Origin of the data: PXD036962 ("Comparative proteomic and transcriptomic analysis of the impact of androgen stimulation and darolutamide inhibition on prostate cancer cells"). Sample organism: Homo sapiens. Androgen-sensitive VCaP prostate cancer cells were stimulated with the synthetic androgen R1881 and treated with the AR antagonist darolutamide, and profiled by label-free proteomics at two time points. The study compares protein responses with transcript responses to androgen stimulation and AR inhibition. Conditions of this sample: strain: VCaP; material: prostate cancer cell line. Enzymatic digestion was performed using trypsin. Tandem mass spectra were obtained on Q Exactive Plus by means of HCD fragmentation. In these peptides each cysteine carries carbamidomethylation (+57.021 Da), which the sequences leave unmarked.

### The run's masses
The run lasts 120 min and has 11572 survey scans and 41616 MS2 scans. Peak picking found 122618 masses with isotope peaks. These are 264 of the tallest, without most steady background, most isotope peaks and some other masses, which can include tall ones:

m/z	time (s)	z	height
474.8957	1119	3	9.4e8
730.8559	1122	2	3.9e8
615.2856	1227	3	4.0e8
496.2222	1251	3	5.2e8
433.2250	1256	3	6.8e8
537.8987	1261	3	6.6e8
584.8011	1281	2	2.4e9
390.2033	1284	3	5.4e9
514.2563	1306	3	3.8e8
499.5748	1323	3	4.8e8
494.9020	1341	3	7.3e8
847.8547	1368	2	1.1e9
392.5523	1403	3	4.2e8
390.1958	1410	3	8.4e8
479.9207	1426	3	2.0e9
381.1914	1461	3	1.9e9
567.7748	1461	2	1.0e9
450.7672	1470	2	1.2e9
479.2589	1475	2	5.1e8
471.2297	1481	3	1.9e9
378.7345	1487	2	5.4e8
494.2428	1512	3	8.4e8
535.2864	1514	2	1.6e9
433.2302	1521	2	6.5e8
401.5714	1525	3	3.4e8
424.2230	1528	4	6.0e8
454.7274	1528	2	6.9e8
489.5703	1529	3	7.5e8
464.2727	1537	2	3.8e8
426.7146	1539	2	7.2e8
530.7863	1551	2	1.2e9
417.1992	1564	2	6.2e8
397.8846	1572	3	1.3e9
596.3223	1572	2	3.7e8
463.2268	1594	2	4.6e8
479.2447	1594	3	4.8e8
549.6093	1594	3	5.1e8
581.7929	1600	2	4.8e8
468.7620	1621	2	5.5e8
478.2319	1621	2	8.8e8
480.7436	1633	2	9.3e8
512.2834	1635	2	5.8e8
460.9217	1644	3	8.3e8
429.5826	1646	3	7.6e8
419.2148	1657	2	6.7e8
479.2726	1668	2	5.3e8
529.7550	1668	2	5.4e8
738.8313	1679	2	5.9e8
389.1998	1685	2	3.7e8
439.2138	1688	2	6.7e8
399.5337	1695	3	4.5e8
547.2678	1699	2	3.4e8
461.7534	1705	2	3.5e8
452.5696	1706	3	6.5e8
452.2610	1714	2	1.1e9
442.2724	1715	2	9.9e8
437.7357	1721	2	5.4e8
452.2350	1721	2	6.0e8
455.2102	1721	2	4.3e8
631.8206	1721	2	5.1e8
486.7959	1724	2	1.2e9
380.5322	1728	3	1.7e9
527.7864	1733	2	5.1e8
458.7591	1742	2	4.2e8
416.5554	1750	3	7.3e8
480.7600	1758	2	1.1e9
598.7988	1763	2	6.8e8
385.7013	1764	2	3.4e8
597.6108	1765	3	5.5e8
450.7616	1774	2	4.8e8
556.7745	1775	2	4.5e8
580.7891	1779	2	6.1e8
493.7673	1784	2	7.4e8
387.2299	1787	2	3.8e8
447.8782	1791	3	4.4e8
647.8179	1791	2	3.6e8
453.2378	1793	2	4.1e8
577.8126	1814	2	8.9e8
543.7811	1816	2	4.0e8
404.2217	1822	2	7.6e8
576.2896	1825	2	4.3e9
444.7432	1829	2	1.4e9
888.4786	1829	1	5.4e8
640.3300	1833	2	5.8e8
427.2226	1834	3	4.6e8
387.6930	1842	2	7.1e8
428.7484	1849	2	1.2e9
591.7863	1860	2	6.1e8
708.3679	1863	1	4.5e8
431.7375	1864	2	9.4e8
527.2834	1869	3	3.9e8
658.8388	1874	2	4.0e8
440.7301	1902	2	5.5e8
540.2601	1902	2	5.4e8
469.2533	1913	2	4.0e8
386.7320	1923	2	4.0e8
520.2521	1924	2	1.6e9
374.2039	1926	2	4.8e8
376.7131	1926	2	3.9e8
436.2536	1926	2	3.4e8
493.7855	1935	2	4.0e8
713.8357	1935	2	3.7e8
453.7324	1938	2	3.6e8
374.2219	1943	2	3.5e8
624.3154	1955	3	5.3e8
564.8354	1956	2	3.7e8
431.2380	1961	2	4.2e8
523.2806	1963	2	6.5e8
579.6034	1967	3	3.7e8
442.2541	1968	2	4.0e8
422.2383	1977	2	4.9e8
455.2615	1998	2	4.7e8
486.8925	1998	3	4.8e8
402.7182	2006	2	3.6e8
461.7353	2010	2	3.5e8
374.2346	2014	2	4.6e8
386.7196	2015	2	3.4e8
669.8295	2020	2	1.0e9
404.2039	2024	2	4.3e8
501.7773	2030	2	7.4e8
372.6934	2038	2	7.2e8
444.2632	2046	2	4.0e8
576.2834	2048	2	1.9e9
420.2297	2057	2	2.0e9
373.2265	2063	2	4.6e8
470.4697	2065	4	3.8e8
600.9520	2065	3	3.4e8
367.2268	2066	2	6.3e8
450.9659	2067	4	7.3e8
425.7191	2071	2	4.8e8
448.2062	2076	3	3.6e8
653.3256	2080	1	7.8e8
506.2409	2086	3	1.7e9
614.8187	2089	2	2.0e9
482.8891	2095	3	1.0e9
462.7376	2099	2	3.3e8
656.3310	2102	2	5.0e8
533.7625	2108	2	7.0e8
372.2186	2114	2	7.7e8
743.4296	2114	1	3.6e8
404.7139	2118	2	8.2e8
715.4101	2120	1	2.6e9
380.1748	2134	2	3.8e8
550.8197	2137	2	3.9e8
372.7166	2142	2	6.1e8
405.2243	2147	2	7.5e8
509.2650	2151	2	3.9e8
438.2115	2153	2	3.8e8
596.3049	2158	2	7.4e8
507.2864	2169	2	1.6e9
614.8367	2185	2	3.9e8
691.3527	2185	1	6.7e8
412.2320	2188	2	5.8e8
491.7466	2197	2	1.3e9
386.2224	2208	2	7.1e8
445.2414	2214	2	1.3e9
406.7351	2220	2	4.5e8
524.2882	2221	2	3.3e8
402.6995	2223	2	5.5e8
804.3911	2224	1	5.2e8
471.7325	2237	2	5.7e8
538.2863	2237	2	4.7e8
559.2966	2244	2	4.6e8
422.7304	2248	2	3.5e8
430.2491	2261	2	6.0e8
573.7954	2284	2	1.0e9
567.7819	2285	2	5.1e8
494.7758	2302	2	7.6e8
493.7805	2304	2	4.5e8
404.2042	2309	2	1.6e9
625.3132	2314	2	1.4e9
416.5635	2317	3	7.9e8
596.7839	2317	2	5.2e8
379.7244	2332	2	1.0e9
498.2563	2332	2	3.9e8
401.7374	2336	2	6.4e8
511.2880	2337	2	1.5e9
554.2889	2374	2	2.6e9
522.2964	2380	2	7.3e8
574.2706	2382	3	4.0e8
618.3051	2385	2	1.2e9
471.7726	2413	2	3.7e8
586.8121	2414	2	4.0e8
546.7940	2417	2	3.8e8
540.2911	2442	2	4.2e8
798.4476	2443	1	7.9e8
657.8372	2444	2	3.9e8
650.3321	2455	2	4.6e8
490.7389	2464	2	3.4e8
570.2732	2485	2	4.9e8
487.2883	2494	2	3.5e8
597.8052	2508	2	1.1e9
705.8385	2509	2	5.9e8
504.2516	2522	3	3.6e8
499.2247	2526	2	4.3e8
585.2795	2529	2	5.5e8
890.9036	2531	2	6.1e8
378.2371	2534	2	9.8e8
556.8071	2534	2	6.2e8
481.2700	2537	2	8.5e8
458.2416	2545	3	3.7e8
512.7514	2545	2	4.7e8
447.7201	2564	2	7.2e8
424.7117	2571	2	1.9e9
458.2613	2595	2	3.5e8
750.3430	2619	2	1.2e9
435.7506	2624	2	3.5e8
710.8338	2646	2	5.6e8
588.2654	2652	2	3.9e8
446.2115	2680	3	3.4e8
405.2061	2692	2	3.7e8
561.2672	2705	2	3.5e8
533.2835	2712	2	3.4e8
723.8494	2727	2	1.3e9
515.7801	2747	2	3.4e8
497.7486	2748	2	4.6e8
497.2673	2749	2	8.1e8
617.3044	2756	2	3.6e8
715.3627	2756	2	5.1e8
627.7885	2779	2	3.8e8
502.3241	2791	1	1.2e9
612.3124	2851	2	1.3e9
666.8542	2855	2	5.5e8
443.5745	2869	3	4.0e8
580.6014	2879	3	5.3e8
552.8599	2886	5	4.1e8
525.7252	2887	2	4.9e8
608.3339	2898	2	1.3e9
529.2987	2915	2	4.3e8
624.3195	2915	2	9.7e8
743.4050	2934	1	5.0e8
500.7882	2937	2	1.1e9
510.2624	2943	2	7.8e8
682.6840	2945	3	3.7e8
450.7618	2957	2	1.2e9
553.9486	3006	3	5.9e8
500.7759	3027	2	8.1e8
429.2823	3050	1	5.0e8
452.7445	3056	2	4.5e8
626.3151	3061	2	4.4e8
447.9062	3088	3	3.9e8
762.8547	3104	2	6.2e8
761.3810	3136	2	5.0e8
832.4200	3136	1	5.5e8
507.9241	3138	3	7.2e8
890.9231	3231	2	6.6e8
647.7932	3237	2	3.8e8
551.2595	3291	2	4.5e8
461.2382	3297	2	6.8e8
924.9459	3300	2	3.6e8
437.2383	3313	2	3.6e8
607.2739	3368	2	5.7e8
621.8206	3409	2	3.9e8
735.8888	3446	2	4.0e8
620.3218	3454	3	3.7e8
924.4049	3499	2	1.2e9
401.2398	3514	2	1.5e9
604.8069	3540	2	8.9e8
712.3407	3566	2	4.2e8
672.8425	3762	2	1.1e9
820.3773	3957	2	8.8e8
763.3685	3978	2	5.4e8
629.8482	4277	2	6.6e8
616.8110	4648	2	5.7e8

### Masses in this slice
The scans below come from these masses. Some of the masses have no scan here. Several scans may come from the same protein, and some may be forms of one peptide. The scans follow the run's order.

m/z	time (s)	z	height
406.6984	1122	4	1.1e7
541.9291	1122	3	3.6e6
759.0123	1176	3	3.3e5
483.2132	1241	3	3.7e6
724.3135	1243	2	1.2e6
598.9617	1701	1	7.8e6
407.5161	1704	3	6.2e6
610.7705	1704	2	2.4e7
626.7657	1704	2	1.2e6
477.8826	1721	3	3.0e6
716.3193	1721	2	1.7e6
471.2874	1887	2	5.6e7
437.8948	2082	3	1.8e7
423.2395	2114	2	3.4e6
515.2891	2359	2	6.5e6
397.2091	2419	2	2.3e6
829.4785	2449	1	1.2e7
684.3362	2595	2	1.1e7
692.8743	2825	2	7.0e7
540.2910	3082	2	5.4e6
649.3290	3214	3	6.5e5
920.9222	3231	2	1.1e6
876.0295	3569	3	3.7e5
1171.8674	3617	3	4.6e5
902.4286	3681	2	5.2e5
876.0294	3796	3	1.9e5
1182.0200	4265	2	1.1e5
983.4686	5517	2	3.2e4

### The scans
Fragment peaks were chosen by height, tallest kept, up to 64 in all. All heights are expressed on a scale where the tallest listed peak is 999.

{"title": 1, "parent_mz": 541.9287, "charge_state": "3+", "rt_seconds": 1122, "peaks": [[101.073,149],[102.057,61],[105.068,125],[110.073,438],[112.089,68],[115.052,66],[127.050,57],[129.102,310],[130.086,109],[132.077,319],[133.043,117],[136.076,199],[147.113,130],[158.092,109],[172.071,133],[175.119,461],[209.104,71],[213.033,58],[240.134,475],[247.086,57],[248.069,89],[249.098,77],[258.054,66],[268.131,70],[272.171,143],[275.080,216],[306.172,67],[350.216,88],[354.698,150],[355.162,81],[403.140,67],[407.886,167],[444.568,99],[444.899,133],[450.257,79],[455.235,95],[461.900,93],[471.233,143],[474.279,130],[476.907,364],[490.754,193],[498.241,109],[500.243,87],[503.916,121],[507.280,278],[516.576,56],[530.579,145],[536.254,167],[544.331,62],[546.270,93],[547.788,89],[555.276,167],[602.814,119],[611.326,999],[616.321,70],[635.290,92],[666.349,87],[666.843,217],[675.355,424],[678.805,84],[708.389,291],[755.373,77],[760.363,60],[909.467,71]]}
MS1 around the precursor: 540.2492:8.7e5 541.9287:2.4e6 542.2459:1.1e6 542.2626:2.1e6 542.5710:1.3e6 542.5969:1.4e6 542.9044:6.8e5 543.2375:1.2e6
Ions assigned:
y11^2: 611.326
y1: 175.119
imm H: 110.073
y12^2: 675.355
y9^2: 507.280
y12-17^2: 666.843
b2: 275.080
precursor-17^3: 536.254
y11^3: 407.886
y5^2: 272.171
int NAER: 471.233
y13^3: 503.916
y11-17^2: 602.814
imm C(cam): 133.043
y1-17: 158.092
y6^2: 350.216
y12-18^2: 666.349
y8^2: 450.257
y13^2: 755.373
int HA: 209.104
imm R-17: 112.089
b3: 403.140
b2-17: 258.054
a2: 247.086
Putative IDs:
1. NCQHANAERPTVAR (very high, 99%)
Source protein: U3 small nucleolar RNA-associated protein 18 homolog (UTP18, Q9Y5J1)

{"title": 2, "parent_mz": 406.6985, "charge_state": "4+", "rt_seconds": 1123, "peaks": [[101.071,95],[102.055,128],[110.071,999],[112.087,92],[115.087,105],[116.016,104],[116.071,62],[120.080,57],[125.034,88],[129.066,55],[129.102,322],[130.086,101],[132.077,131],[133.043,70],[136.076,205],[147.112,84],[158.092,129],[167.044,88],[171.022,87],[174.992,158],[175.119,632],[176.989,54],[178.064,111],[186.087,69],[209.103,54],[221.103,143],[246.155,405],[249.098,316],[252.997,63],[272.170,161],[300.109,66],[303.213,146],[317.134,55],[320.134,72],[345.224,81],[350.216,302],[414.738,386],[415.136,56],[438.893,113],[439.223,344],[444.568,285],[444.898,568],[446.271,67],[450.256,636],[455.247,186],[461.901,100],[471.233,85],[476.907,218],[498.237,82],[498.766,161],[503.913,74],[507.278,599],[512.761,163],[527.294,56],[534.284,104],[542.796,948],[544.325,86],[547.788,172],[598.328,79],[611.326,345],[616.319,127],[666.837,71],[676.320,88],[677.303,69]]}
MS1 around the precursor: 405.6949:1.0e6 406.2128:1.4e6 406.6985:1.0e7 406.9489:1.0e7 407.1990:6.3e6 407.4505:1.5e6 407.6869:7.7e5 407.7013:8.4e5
The same neutral mass as scan 1, in a different charge state and at about the same time. The peaks in common include scan 1's y1, y6^2, y8^2, y9^2, y11^2 and y13^3.
Ions assigned:
imm H: 110.071
y10^2: 542.796
y8^2: 450.256
y1: 175.119
y9^2: 507.278
y2: 246.155
y7^2: 414.738
y11^2: 611.326
y6^2: 350.216
y9-17^2: 498.766
y1-17: 158.092
imm E: 102.055
y10-17^2: 534.284
imm Q: 101.071
imm R-17: 112.087
int NAER: 471.233
y3: 345.224
y13^3: 503.913
y12-17^2: 666.837
imm C(cam): 133.043
int AN: 186.087
y4: 446.271
int HA: 209.103
Putative IDs:
1. NCQHANAERPTVAR (very high, 99%)
Source protein: U3 small nucleolar RNA-associated protein 18 homolog (UTP18, Q9Y5J1)

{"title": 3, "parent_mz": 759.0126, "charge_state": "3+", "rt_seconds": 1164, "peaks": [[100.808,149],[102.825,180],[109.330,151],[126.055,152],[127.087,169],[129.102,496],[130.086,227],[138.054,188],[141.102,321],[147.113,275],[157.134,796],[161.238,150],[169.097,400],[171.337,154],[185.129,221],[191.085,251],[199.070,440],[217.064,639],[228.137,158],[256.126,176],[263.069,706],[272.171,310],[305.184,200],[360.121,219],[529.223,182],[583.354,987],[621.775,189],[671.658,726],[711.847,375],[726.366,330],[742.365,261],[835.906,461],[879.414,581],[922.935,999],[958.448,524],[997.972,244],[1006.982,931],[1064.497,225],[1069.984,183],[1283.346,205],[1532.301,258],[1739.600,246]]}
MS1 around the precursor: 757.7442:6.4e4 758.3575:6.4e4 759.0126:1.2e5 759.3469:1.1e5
Ions assigned:
y19^2: 922.935
y21^2: 1006.982
y21^3: 671.658
b2: 263.069
y18^2: 879.414
y20^2: 958.448
y1-18: 129.102
y17^2: 835.906
b2-64: 199.070
y1: 147.113
y21-18^2: 997.972
y1-17: 130.086
y22^2: 1064.497
b3: 360.121
y3: 305.184
int PASSGE: 529.223
int PAS: 256.126
Putative IDs:
1. M(+15.99)DPASSGEGRPVSGHTDTTASAK (high, 90%)
Source protein: G protein-regulated inducer of neurite outgrowth 1 (GPRIN1, Q7Z2K8)

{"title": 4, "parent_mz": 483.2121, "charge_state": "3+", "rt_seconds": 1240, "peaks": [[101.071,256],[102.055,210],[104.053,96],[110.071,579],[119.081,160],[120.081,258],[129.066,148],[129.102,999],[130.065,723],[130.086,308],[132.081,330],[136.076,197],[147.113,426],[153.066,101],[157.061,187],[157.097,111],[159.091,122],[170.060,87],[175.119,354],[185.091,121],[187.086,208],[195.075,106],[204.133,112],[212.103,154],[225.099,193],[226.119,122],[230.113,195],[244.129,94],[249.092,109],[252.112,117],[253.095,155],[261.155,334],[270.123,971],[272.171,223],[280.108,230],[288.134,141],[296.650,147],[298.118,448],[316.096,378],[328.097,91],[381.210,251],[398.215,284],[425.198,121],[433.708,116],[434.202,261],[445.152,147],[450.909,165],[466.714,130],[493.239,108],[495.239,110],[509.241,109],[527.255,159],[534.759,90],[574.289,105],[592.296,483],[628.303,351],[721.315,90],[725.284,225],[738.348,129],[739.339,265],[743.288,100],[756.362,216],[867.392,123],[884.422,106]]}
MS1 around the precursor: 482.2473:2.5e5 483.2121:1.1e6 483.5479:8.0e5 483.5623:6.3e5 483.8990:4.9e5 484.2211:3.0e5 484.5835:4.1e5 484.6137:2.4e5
Ions assigned:
y1-18: 129.102
imm H: 110.071
b2-18: 298.118
y1: 147.113
y5: 628.303
y2: 261.155
y1-17: 130.086
y3: 398.215
y6-17: 739.339
y7-17^2: 434.202
imm Q: 101.071
y6: 756.362
a1: 102.055
y4: 527.255
b3-18: 445.152
a2: 288.134
y6-18: 738.348
y7-17: 867.392
imm W: 159.091
y7-18^2: 433.708
y4-18: 509.241
y8^2: 493.239
y7: 884.422
imm M: 104.053
y2-17: 244.129
Putative IDs:
1. EWM(+15.99)TQQTEHNK (very high, 99%)
Source protein: ATP-dependent RNA helicase SUPV3L1, mitochondrial (SUPV3L1, Q8IYB8)

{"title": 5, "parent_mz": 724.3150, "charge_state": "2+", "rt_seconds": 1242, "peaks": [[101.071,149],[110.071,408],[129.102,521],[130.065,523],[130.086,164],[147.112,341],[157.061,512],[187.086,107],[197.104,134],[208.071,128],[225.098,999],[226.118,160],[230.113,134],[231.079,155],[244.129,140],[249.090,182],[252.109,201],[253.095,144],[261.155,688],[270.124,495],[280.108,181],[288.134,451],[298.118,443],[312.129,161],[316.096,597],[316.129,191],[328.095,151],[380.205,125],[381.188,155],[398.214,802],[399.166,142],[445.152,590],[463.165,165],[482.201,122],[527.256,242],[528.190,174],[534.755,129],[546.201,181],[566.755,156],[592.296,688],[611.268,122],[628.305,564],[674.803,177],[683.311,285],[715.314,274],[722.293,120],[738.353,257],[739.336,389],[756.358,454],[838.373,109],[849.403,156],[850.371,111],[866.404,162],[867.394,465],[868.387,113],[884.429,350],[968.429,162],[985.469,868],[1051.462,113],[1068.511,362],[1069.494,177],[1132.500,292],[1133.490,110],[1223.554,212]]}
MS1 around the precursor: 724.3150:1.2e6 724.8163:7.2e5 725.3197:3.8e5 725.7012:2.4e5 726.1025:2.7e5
The same neutral mass as scan 4, at another charge and at about the same time. Recurring here: scan 4's y1, y2, y3, y4, y5 and y6.
Ions assigned:
y8: 985.469
y3: 398.214
y2: 261.155
b3-18: 445.152
y5: 628.305
y1-18: 129.102
y7-17: 867.394
y6: 756.358
a2: 288.134
b2-18: 298.118
imm H: 110.071
y6-17: 739.336
y9-64: 1068.511
y1: 147.112
y9: 1132.500
precursor-18^2: 715.314
y6-18: 738.353
y4: 527.256
int HN: 252.109
b2: 316.129
int M(+15.99)T: 249.090
b4-18: 546.201
b3: 463.165
y1-17: 130.086
y7-18: 866.404
y9^2: 566.755
y3-17: 381.188
int M(+15.99)T-18: 231.079
imm Q: 101.071
b3-64: 399.166
y2-17: 244.129
int TQ: 230.113
y9-64^2: 534.755
y3-18: 380.205
int TEHN: 482.201
Putative IDs:
1. EWM(+15.99)TQQTEHNK (very high, 99%)
Source protein: ATP-dependent RNA helicase SUPV3L1, mitochondrial (SUPV3L1, Q8IYB8)

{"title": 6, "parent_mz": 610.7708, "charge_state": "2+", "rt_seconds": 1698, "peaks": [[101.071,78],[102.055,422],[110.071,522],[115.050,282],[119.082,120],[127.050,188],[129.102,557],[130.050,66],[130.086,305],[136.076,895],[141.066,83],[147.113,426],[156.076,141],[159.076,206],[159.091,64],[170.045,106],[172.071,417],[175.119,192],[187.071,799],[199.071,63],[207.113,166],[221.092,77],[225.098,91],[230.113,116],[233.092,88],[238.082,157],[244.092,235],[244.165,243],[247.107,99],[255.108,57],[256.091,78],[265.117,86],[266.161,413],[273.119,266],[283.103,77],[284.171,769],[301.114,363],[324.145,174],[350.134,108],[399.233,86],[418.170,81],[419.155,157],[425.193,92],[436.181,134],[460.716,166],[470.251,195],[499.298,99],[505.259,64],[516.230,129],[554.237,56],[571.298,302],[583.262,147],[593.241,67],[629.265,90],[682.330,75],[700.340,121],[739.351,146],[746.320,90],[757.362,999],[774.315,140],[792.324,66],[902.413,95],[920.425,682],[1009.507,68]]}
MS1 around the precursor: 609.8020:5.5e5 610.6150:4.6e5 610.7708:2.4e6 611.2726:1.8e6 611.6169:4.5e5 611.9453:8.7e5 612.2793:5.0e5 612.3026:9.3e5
Ions assigned:
y6: 757.362
imm Y: 136.076
int GE: 187.071
y2: 284.171
y7: 920.425
y1-18: 129.102
imm H: 110.071
y1: 147.113
imm E: 102.055
b3: 172.071
y2-18: 266.161
b4: 301.114
y1-17: 130.086
y4: 571.298
b2: 115.050
a4: 273.119
int GGE: 244.092
int GE-28: 159.076
y3: 470.251
int WH: 324.145
y7^2: 460.716
y6-18: 739.351
y8-18^2: 516.230
y5: 700.340
int GEY: 350.134
y7-18: 902.413
int TWH: 425.193
int YG: 221.092
b4-18: 283.103
y5-18: 682.330
imm W: 159.091
int ETWH: 554.237
Putative IDs:
1. GGGEYGETWHK (very high, 99%)
Source protein: Prolyl endopeptidase (PREP, P48147)

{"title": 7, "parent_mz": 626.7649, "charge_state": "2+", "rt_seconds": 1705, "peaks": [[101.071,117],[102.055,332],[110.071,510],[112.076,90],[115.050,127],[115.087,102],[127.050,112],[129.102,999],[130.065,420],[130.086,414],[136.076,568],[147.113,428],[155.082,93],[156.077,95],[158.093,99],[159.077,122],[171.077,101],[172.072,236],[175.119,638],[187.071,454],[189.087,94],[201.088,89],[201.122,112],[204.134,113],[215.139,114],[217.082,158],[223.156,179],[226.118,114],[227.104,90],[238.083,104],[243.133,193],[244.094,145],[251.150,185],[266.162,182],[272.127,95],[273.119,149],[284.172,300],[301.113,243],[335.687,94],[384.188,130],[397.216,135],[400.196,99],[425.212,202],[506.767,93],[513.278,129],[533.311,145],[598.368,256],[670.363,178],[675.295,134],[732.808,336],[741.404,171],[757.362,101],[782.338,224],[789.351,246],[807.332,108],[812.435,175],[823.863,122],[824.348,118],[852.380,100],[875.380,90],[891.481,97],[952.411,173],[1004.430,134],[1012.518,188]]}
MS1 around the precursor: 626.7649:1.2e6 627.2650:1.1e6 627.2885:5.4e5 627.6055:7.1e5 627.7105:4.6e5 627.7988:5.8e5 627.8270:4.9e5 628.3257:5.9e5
Against scan 6, the neutral mass is about 31.99 Da heavier. The peaks in common include that scan's b2, b3, b4, y1 and y2. Shifted by that mass: that scan's y6 to 789.351, y7 to 952.411.
Ions assigned:
y1-18: 129.102
imm Y: 136.076
imm H: 110.071
y1: 147.113
y1-17: 130.086
imm E: 102.055
y2: 284.172
y6: 789.351
b4: 301.113
b3: 172.072
y2-18: 266.162
y7: 952.411
a4: 273.119
int GGE: 244.094
b2: 115.050
Putative IDs:
1. GGGEYGETW(+31.99)HK (high, 85%)
Source protein: Prolyl endopeptidase (PREP, P48147)

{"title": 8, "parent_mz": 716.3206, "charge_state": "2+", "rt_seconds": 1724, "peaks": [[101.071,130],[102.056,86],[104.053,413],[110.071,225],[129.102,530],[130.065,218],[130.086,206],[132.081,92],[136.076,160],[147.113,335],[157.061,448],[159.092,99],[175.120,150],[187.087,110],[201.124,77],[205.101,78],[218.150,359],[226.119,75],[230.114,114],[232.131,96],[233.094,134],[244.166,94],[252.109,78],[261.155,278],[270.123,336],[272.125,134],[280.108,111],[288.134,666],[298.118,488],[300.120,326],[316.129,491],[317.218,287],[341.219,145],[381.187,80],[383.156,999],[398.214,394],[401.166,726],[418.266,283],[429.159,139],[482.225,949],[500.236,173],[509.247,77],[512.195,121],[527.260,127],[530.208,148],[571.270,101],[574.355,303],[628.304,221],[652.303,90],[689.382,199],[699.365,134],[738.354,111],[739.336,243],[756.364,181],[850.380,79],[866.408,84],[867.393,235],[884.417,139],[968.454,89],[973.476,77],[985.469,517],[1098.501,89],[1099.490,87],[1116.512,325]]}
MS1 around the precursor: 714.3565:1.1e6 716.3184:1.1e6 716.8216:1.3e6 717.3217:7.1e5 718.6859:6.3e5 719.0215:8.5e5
Relative to scan 4, this peptide measures about 15.99 Da lighter. The peaks in common include that scan's y1, y2, y3, y4, y5, y6 and y7.
Ions assigned:
a2: 288.134
y1-18: 129.102
y8: 985.469
b2: 316.129
b2-18: 298.118
imm M: 104.053
y3: 398.214
y1: 147.113
y9: 1116.512
y2: 261.155
y6-17: 739.336
y7-17: 867.393
imm H: 110.071
y5: 628.304
y1-17: 130.086
y6: 756.364
b4-18: 530.208
b3-18: 429.159
y7: 884.417
int MT: 233.094
imm Q: 101.071
y4: 527.260
int TQ: 230.114
y6-18: 738.354
imm W: 159.092
y9-18: 1098.501
y9-17: 1099.490
a1: 102.056
y7-18: 866.408
y3-17: 381.187
int MT-28: 205.101
int HN: 252.109
y4-18: 509.247
Putative IDs:
1. EWMTQQTEHNK (very high, 99%)
Source protein: ATP-dependent RNA helicase SUPV3L1, mitochondrial (SUPV3L1, Q8IYB8)

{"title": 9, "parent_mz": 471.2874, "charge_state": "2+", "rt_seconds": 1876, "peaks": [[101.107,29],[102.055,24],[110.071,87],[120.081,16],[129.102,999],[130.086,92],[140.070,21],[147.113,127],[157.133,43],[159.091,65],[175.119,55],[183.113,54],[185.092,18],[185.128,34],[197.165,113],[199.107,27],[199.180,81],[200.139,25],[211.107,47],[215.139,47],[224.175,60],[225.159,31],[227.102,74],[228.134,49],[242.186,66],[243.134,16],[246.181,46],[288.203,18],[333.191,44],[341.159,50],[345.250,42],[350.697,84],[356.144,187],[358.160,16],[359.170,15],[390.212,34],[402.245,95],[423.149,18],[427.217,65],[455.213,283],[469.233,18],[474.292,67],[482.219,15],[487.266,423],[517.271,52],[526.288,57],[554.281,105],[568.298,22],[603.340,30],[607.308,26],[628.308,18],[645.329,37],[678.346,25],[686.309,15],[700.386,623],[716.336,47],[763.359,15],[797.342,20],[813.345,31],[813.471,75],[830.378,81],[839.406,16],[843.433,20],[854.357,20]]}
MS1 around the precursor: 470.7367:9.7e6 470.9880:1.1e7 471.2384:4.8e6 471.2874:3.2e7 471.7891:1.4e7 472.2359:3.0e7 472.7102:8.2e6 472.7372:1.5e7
Ions assigned:
y1-18: 129.102
y6: 700.386
int PEEV: 455.213
int PEE: 356.144
y1: 147.113
int PEEVV: 554.281
y1-17: 130.086
y6^2: 350.697
y7: 813.471
y4: 474.292
b2: 242.186
b2-18: 224.175
y2: 246.181
y3: 345.250
b2-17: 225.159
a1: 101.107
imm E: 102.055
int EEV: 358.160
Putative IDs:
1. KLPEEVVK (very high, 99%)
Source protein: U5 small nuclear ribonucleoprotein 200 kDa helicase (SNRNP200, O75643)
Likely interfering peptide: LNNDPGWK, 2+, precursor 472.24. Ions: b2 228.134, y2 333.191, y3 390.212, y4 487.266, y6 716.336, y7 830.378

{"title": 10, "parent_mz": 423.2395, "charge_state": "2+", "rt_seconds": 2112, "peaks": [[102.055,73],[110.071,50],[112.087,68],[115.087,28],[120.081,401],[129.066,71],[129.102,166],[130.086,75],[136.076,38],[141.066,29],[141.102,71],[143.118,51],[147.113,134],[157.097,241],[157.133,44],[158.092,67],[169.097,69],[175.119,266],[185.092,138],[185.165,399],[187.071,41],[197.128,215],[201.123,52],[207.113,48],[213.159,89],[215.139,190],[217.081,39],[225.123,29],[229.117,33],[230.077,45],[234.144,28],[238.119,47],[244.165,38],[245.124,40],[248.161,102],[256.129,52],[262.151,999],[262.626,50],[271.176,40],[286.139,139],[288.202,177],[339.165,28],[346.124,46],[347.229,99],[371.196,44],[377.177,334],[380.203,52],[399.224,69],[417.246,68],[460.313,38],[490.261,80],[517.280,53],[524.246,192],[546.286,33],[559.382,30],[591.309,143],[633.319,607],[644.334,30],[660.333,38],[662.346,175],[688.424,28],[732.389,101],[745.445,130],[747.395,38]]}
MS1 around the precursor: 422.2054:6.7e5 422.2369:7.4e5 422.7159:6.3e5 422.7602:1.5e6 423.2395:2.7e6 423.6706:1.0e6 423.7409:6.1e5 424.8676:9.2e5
Ions assigned:
y5: 633.319
a2: 185.165
y1: 175.119
y2: 288.202
y6: 732.389
b2: 213.159
imm E: 102.055
y3: 417.246
imm R-17: 112.087
y1-17: 158.092
int SEE: 346.124
y2-17: 271.176
y4: 546.286
Putative IDs:
1. LVSEELR (very high, 99%)
Source protein: Alpha-protein kinase 3 (ALPK3, Q96L96)

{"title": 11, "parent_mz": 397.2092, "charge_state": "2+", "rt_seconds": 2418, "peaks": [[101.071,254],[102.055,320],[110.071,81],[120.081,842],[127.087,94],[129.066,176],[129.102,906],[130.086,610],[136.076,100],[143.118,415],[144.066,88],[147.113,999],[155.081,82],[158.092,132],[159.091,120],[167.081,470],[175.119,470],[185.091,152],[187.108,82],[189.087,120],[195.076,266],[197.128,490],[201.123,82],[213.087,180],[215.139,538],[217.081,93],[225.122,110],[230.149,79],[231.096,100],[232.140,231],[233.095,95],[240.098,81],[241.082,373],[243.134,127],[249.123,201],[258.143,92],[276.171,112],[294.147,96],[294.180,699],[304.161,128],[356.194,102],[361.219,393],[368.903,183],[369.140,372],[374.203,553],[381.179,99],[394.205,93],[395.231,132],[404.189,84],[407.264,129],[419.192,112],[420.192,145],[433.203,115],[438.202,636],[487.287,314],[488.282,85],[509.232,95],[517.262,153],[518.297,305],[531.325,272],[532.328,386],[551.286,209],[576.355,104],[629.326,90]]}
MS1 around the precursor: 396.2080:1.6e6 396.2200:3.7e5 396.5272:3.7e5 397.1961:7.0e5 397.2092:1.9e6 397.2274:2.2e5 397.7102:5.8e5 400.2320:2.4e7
Ions assigned:
y1: 147.113
y1-18: 129.102
y4: 438.202
y1-17: 130.086
y4-64: 374.203
a2: 215.139
a1: 102.055
y5-64: 487.287
y5: 551.286
y4-18: 420.192
b4-18: 395.231
b2: 243.134
b2-18: 225.122
y3: 381.179
y2: 294.147
int IGS: 258.143
y2-64: 230.149
Putative IDs:
1. ELIGSM(+15.99)K (very high, 99%)
Source protein: U3 small nucleolar RNA-associated protein 18 homolog (UTP18, Q9Y5J1)

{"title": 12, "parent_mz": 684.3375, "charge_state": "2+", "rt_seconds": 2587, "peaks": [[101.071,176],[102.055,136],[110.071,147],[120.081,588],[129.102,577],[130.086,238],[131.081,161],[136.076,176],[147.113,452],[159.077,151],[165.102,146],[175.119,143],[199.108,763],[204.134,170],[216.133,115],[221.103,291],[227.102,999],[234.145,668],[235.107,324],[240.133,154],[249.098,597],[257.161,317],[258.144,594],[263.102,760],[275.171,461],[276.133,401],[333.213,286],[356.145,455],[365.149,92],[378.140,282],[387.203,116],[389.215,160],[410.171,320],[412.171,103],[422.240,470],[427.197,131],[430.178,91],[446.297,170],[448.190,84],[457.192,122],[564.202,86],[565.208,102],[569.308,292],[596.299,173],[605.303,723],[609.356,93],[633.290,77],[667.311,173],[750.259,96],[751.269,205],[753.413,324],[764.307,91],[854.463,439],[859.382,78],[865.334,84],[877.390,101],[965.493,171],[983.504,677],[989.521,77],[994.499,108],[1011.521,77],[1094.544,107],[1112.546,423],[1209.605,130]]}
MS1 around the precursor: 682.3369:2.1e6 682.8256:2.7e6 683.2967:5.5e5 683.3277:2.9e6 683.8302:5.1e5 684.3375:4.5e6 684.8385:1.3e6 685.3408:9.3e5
Ions assigned:
y11^2: 605.303
y9: 983.504
y2: 234.145
y1-18: 129.102
int PEE: 356.145
y1: 147.113
y8: 854.463
y10: 1112.546
y7: 753.413
y3: 333.213
y1-17: 130.086
imm Y: 136.076
y11-18^2: 596.299
y9-18: 965.493
y4: 446.297
a2: 131.081
b2: 159.077
imm E: 102.055
y11: 1209.605
int TPEE: 457.192
y2-18: 216.133
y10-18: 1094.544
y5: 609.356
Putative IDs:
1. GTPEETGSYLVSK (very high, 99%)
Source protein: Mucosa-associated lymphoid tissue lymphoma translocation protein 1 (MALT1, Q9UDY8)

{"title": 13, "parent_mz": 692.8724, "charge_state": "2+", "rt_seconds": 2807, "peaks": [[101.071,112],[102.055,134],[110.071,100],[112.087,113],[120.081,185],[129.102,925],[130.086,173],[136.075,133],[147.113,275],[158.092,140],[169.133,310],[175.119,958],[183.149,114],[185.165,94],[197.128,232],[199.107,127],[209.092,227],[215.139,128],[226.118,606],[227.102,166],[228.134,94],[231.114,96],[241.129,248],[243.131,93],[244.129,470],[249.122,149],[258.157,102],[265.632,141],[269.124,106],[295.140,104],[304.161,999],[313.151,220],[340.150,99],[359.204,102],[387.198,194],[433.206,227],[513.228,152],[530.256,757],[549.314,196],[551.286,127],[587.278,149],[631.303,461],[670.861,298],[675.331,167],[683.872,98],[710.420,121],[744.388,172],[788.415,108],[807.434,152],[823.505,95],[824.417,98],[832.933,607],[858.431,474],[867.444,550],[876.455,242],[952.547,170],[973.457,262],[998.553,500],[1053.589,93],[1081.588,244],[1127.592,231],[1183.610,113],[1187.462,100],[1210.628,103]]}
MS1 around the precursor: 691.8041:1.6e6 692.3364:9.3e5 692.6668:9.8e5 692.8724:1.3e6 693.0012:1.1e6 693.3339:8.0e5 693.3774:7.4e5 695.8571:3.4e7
Ions assigned:
y2: 304.161
y1: 175.119
y8: 998.553
b2-17: 241.129
b9: 1081.588
y9: 1127.592
y3: 433.206
b3: 387.198
b8: 952.547
y5: 675.331
y1-17: 158.092
imm E: 102.055
b6: 710.420
imm R-17: 112.087
y6: 788.415
b10: 1210.628
b2: 258.157
a3: 359.204
precursor-18^2: 683.872
b7: 823.505
a9: 1053.589
Putative IDs:
1. TREPLILEEER (very high, 99%)
Source protein: WD repeat-containing protein 3 (WDR3, Q9UNX4)

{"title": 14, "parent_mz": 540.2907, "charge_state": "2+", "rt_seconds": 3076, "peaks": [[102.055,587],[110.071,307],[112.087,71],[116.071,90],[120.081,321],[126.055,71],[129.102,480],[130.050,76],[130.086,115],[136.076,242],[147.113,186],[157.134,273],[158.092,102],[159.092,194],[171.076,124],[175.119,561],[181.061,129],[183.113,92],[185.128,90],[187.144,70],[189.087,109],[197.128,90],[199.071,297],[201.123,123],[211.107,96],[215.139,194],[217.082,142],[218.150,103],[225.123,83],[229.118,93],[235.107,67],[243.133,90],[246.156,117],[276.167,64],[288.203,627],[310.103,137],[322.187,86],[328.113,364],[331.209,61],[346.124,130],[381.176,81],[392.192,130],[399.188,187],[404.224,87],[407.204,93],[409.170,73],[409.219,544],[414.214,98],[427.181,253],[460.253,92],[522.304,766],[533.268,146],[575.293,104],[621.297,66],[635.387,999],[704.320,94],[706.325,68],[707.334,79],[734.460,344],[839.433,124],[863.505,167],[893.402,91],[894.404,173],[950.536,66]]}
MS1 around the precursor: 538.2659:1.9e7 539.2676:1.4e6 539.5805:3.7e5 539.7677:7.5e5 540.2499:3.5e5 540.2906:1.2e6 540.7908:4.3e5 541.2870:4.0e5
Ions assigned:
y5: 635.387
y4: 522.304
a1: 102.055
y1: 175.119
y3: 409.219
b3-18: 328.113
y6: 734.460
b2-18: 199.071
b4-18: 427.181
imm Y: 136.076
y7: 863.505
b2: 217.082
y3-17: 392.192
b3: 346.124
int EV-28: 201.123
y2: 246.156
a2: 189.087
y1-17: 158.092
int EV-18: 211.107
int EV: 229.118
imm R-17: 112.087
int YA: 235.107
y8: 950.536
Putative IDs:
1. ESEVLIYAR (very high, 99%)
Source protein: GPI alpha-1,4-mannosyltransferase I, stabilizing subunit (PIGX, Q8TBF5)

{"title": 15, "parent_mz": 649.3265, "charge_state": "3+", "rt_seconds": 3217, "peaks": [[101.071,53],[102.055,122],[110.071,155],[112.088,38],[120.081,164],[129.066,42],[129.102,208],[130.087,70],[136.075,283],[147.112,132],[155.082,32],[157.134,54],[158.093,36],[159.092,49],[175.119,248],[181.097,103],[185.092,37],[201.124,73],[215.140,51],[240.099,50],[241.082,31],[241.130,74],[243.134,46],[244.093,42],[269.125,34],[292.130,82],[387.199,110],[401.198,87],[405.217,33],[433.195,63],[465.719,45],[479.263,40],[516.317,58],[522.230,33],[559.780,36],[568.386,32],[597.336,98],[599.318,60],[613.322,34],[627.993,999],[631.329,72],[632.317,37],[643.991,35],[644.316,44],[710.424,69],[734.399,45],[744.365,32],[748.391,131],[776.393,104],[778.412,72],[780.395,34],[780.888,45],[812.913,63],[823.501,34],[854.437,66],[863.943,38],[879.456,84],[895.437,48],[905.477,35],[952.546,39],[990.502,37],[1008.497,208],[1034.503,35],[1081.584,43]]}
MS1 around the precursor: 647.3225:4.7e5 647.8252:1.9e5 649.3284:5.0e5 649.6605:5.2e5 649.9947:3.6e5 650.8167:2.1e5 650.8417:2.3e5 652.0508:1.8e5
Relative to scan 13, the neutral mass is about 561.23 Da heavier. The peaks in common include scan 13's b3, b6, b7, b8, b9 and y1.
Ions assigned:
precursor-64^3: 627.993
y1: 175.119
b12^2: 748.391
imm E: 102.055
b3: 387.199
b5: 597.336
y6-64^2: 401.198
b2-17: 241.130
b6: 710.424
y6^2: 433.195
b9: 1081.584
b8: 952.546
imm R-17: 112.088
y1-17: 158.093
y12^2: 780.395
b7: 823.501
Putative IDs:
1. TREPLILEEEREM(+15.99)ER (very high, 99%)
Source protein: WD repeat-containing protein 3 (WDR3, Q9UNX4)

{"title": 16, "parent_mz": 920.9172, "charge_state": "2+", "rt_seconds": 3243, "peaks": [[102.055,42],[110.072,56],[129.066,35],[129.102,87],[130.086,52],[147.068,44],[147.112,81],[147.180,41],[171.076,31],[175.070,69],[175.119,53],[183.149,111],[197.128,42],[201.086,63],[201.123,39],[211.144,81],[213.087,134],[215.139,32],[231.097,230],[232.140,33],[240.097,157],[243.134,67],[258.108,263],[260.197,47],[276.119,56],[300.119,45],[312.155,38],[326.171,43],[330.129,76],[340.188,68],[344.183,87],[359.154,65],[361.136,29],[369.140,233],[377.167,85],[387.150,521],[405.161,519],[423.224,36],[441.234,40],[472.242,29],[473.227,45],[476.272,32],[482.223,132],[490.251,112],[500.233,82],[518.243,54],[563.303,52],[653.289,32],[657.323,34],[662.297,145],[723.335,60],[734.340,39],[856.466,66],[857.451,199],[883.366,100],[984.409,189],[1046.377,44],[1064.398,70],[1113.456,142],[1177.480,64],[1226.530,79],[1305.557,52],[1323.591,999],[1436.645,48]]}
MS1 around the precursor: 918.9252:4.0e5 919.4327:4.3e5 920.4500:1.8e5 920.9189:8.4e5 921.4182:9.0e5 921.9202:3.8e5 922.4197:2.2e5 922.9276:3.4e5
Ions assigned:
y11: 1323.591
b4-18: 387.150
b4: 405.161
b3-18: 258.108
int TE: 231.097
y8: 984.409
y11^2: 662.297
y9: 1113.456
int TE-18: 213.087
a5: 490.251
int IP-28: 183.149
y7: 883.366
y1-18: 129.102
int TEI: 344.183
a4: 377.167
b5-18: 500.233
y1: 147.112
int IP: 211.144
y10: 1226.530
b2: 175.070
int EIP: 340.188
int EI: 243.134
y6: 723.335
b3: 276.119
b5: 518.243
y1-17: 130.086
y5: 563.303
y2: 260.197
int TEI-18: 326.171
imm E: 102.055
int TEIP: 441.234
y4: 476.272
int EI-28: 215.139
y11-18^2: 653.289
Putative IDs:
1. SSTEIPLETCCSSELK (very high, 99%)
Source protein: E3 ubiquitin-protein ligase RNF169 (RNF169, Q8NCN4)

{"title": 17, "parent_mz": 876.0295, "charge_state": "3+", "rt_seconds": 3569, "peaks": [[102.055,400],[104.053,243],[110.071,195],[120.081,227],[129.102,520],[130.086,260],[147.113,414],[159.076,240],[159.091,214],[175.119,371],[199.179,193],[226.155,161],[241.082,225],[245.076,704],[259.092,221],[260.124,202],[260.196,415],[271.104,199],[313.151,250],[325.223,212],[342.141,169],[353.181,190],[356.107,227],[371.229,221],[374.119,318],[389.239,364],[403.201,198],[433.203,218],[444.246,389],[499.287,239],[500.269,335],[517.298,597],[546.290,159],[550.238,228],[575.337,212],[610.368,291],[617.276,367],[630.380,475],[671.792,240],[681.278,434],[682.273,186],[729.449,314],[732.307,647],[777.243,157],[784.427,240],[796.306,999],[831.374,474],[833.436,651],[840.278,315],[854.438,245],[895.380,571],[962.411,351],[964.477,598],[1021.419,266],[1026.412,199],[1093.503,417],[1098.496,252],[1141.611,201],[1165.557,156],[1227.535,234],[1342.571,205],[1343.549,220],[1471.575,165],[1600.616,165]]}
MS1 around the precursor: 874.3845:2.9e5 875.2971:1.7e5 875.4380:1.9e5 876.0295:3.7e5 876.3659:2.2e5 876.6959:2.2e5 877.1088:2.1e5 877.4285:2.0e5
Ions assigned:
y6: 796.306
y6-64: 732.307
y7: 895.380
y7-64: 831.374
y5: 681.278
imm E: 102.055
y1: 175.119
y5-64: 617.276
y8-64: 962.411
int DEE: 374.119
b5: 610.368
b9: 1098.496
b7: 854.438
imm M: 104.053
b11^2: 671.792
b10: 1227.535
y4: 550.238
int DEE-18: 356.107
imm W: 159.091
b3: 325.223
b11: 1342.571
y8: 1026.412
y3: 403.201
b2: 226.155
Putative IDs:
1. KPVWVDEEDEDEEMVDMM(+15.99)NNR (high, 95%)
Source protein: U3 small nucleolar RNA-associated protein 18 homolog (UTP18, Q9Y5J1)

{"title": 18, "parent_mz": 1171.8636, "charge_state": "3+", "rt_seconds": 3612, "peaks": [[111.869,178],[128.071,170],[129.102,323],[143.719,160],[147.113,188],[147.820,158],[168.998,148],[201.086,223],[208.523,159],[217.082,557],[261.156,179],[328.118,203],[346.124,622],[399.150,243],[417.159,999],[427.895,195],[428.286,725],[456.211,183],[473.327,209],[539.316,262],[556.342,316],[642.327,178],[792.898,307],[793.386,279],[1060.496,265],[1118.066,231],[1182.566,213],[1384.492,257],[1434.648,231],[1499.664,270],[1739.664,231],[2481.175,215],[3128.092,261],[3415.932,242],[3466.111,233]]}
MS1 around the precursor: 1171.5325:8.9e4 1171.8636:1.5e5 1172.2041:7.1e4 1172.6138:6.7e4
Ions assigned:
b4: 417.159
y4: 428.286
b3: 346.124
b2: 217.082
y1-18: 129.102
y5: 556.342
y14^2: 793.386
y5-17: 539.316
b4-18: 399.150
y25^2: 1434.648
int EA: 201.086
y1: 147.113
int PDN(+0.98)K: 456.211
Putative IDs:
1. TDEAVECTEDELNNLGHPDN(+0.98)KEQTTDQPLAK as its M+1 isotope (very low, 30%)
2. TDEAVECTEDELNN(+0.98)LGHPDNKEQTTDQPLAK as its M+1 isotope (very low, 25%)
3. TDEAVECTEDELN(+0.98)NLGHPDNKEQTTDQPLAK as its M+1 isotope (very low, 25%)
4. TDEAVECTEDELNNLGHPDNKEQ(+0.98)TTDQPLAK as its M+1 isotope (very low, 5%)
Source protein: Mucosa-associated lymphoid tissue lymphoma translocation protein 1 (MALT1, Q9UDY8), if the peptide is right

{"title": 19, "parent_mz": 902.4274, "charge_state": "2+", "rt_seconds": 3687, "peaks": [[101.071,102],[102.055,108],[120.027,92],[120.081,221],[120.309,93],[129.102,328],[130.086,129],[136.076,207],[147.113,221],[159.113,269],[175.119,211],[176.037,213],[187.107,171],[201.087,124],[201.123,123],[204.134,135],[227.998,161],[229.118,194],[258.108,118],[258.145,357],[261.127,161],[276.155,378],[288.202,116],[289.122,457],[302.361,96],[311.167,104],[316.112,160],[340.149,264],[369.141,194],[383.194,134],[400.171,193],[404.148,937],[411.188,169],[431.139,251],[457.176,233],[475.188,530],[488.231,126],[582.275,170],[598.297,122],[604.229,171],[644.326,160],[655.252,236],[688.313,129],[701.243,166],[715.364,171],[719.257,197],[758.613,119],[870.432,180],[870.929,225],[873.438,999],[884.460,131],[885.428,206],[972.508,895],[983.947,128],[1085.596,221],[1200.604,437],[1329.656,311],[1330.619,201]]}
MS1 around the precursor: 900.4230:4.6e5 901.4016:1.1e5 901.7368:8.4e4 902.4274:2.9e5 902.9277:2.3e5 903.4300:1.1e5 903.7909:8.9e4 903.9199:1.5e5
Ions assigned:
y8: 873.438
b3: 404.148
y9: 972.508
b4: 475.188
b2: 289.122
y11: 1200.604
y2: 276.155
y2-18: 258.145
y1-18: 129.102
y12: 1329.656
b3-64: 340.149
int DAED: 431.139
b6-64: 655.252
b4-18: 457.176
y1: 147.113
y10: 1085.596
b1: 176.037
b6: 719.257
int LD: 229.118
y6: 715.364
b5: 604.229
b4-64: 411.188
b6-18: 701.243
a2: 261.127
int DAE: 316.112
y5: 644.326
y1-17: 130.086
y4: 488.231
int AE: 201.087
int LD-28: 201.123
imm E: 102.055
Putative IDs:
1. (+27.99)-M(+15.99)LDAEDIVGTARPDEK (high, 90%)
Source protein: Alpha-actinin-1 (ACTN1, P12814)

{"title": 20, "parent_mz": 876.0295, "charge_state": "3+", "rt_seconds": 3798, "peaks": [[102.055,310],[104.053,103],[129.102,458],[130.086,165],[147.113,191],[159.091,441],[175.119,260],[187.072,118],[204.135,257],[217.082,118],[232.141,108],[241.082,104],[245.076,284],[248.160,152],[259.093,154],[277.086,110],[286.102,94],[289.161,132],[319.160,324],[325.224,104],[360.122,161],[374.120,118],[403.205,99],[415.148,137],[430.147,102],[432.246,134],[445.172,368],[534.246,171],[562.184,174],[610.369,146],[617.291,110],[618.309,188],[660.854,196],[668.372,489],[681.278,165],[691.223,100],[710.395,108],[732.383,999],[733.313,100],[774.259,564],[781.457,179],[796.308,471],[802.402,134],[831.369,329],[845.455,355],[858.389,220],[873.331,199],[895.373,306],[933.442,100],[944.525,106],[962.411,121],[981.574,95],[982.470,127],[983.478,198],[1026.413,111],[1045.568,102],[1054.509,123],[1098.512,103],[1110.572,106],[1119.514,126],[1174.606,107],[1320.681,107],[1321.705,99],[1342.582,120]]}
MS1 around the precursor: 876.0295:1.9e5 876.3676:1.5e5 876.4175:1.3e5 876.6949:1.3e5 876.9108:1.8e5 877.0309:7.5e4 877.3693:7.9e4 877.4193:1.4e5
Same precursor as scan 17, but 4 min later. A modification may sit on another residue here, which would move the fragments between the two sites. Recurring here: scan 17's b9, b11, y1, y3, y5, y6, y7 and y8.
Ions assigned:
y6: 796.308
imm W: 159.091
imm E: 102.055
y7: 895.373
y1: 175.119
b8: 983.478
y4: 534.246
y5: 681.278
b5: 610.369
y2: 289.161
b11: 1342.582
int DEE: 374.120
y8: 1026.413
b3: 325.224
b9: 1098.512
imm M: 104.053
y3: 403.205
Putative IDs:
1. KPVWVDEEDEDEEMVDM(+15.99)MNNR (high, 95%)
Source protein: U3 small nucleolar RNA-associated protein 18 homolog (UTP18, Q9Y5J1)

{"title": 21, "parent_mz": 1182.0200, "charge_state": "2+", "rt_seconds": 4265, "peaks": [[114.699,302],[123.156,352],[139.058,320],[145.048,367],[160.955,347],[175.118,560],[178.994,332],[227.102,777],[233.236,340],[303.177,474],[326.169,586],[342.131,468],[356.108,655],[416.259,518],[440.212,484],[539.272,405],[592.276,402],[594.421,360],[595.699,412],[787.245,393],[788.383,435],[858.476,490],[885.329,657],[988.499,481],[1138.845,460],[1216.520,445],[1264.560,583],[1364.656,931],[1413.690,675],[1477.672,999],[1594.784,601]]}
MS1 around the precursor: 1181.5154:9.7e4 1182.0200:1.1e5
Ions assigned:
y12: 1477.672
y12-64: 1413.690
b8: 885.329
int PEV: 326.169
y10: 1264.560
y1: 175.118
y3: 416.259
int PEVN: 440.212
y8: 988.499
y2: 303.177
y6: 788.383
Putative IDs:
1. GEEEDPEVNVEM(+15.99)SLQDEIQR as its M+1 isotope (high, 90%)
Source protein: WD repeat-containing protein 3 (WDR3, Q9UNX4)

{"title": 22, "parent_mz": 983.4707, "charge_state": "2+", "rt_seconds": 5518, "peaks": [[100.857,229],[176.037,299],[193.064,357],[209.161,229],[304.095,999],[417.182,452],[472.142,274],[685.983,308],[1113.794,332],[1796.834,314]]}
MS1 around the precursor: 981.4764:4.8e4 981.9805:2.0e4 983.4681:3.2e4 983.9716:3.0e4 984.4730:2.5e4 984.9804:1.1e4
Ions assigned:
b2: 304.095
b3: 417.182
b1: 176.037
Putative IDs:
1. (+27.99)-M(+15.99)QLSAELQSDTEEILSK (low, 40%)
Source protein: U5 small nuclear ribonucleoprotein 200 kDa helicase (SNRNP200, O75643), if the peptide is right

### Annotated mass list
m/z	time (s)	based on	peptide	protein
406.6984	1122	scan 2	NCQHANAERPTVAR	UTP18
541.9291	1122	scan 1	NCQHANAERPTVAR	UTP18
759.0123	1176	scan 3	M(+15.99)DPASSGEGRPVSGHTDTTASAK	GPRIN1
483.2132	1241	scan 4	EWM(+15.99)TQQTEHNK	SUPV3L1
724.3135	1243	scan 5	EWM(+15.99)TQQTEHNK	SUPV3L1
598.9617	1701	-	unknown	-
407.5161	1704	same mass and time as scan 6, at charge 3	GGGEYGETWHK	PREP
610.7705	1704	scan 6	GGGEYGETWHK	PREP
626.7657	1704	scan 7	GGGEYGETW(+31.99)HK	PREP
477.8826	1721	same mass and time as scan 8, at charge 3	EWMTQQTEHNK	SUPV3L1
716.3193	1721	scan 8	EWMTQQTEHNK	SUPV3L1
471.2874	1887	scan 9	KLPEEVVK	SNRNP200
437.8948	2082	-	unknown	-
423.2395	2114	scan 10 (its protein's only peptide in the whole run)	LVSEELR	ALPK3 (rests on one peptide)
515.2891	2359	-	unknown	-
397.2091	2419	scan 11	ELIGSM(+15.99)K	UTP18
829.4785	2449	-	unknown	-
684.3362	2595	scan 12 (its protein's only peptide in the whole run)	GTPEETGSYLVSK	MALT1 (rests on one peptide)
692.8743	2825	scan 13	TREPLILEEER	WDR3
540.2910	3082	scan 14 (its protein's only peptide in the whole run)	ESEVLIYAR	PIGX (rests on one peptide)
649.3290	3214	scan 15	TREPLILEEEREM(+15.99)ER	WDR3
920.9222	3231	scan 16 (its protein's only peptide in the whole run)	SSTEIPLETCCSSELK	RNF169 (rests on one peptide)
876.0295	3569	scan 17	KPVWVDEEDEDEEMVDMM(+15.99)NNR	UTP18
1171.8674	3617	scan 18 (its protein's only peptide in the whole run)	TDEAVECTEDELNNLGHPDN(+0.98)KEQTTDQPLAK as its M+1 isotope (only a guess)	MALT1, if the peptide is right (rests on one peptide)
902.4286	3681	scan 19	(+27.99)-M(+15.99)LDAEDIVGTARPDEK	ACTN1
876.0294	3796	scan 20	KPVWVDEEDEDEEMVDM(+15.99)MNNR	UTP18
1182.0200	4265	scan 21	GEEEDPEVNVEM(+15.99)SLQDEIQR as its M+1 isotope	WDR3
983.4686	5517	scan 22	(+27.99)-M(+15.99)QLSAELQSDTEEILSK (only a guess)	SNRNP200, if the peptide is right

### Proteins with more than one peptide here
- Scans 1, 2, 11, 17 and 20: 3 peptides of U3 small nucleolar RNA-associated protein 18 homolog (UTP18, Q9Y5J1). These scans cover residues 139-159, 240-253 and 374-380 of its 556 residues.
- Scans 13, 15 and 21: 3 peptides of WD repeat-containing protein 3 (WDR3, Q9UNX4). These scans cover residues 336-355 and 705-719 of its 943 residues.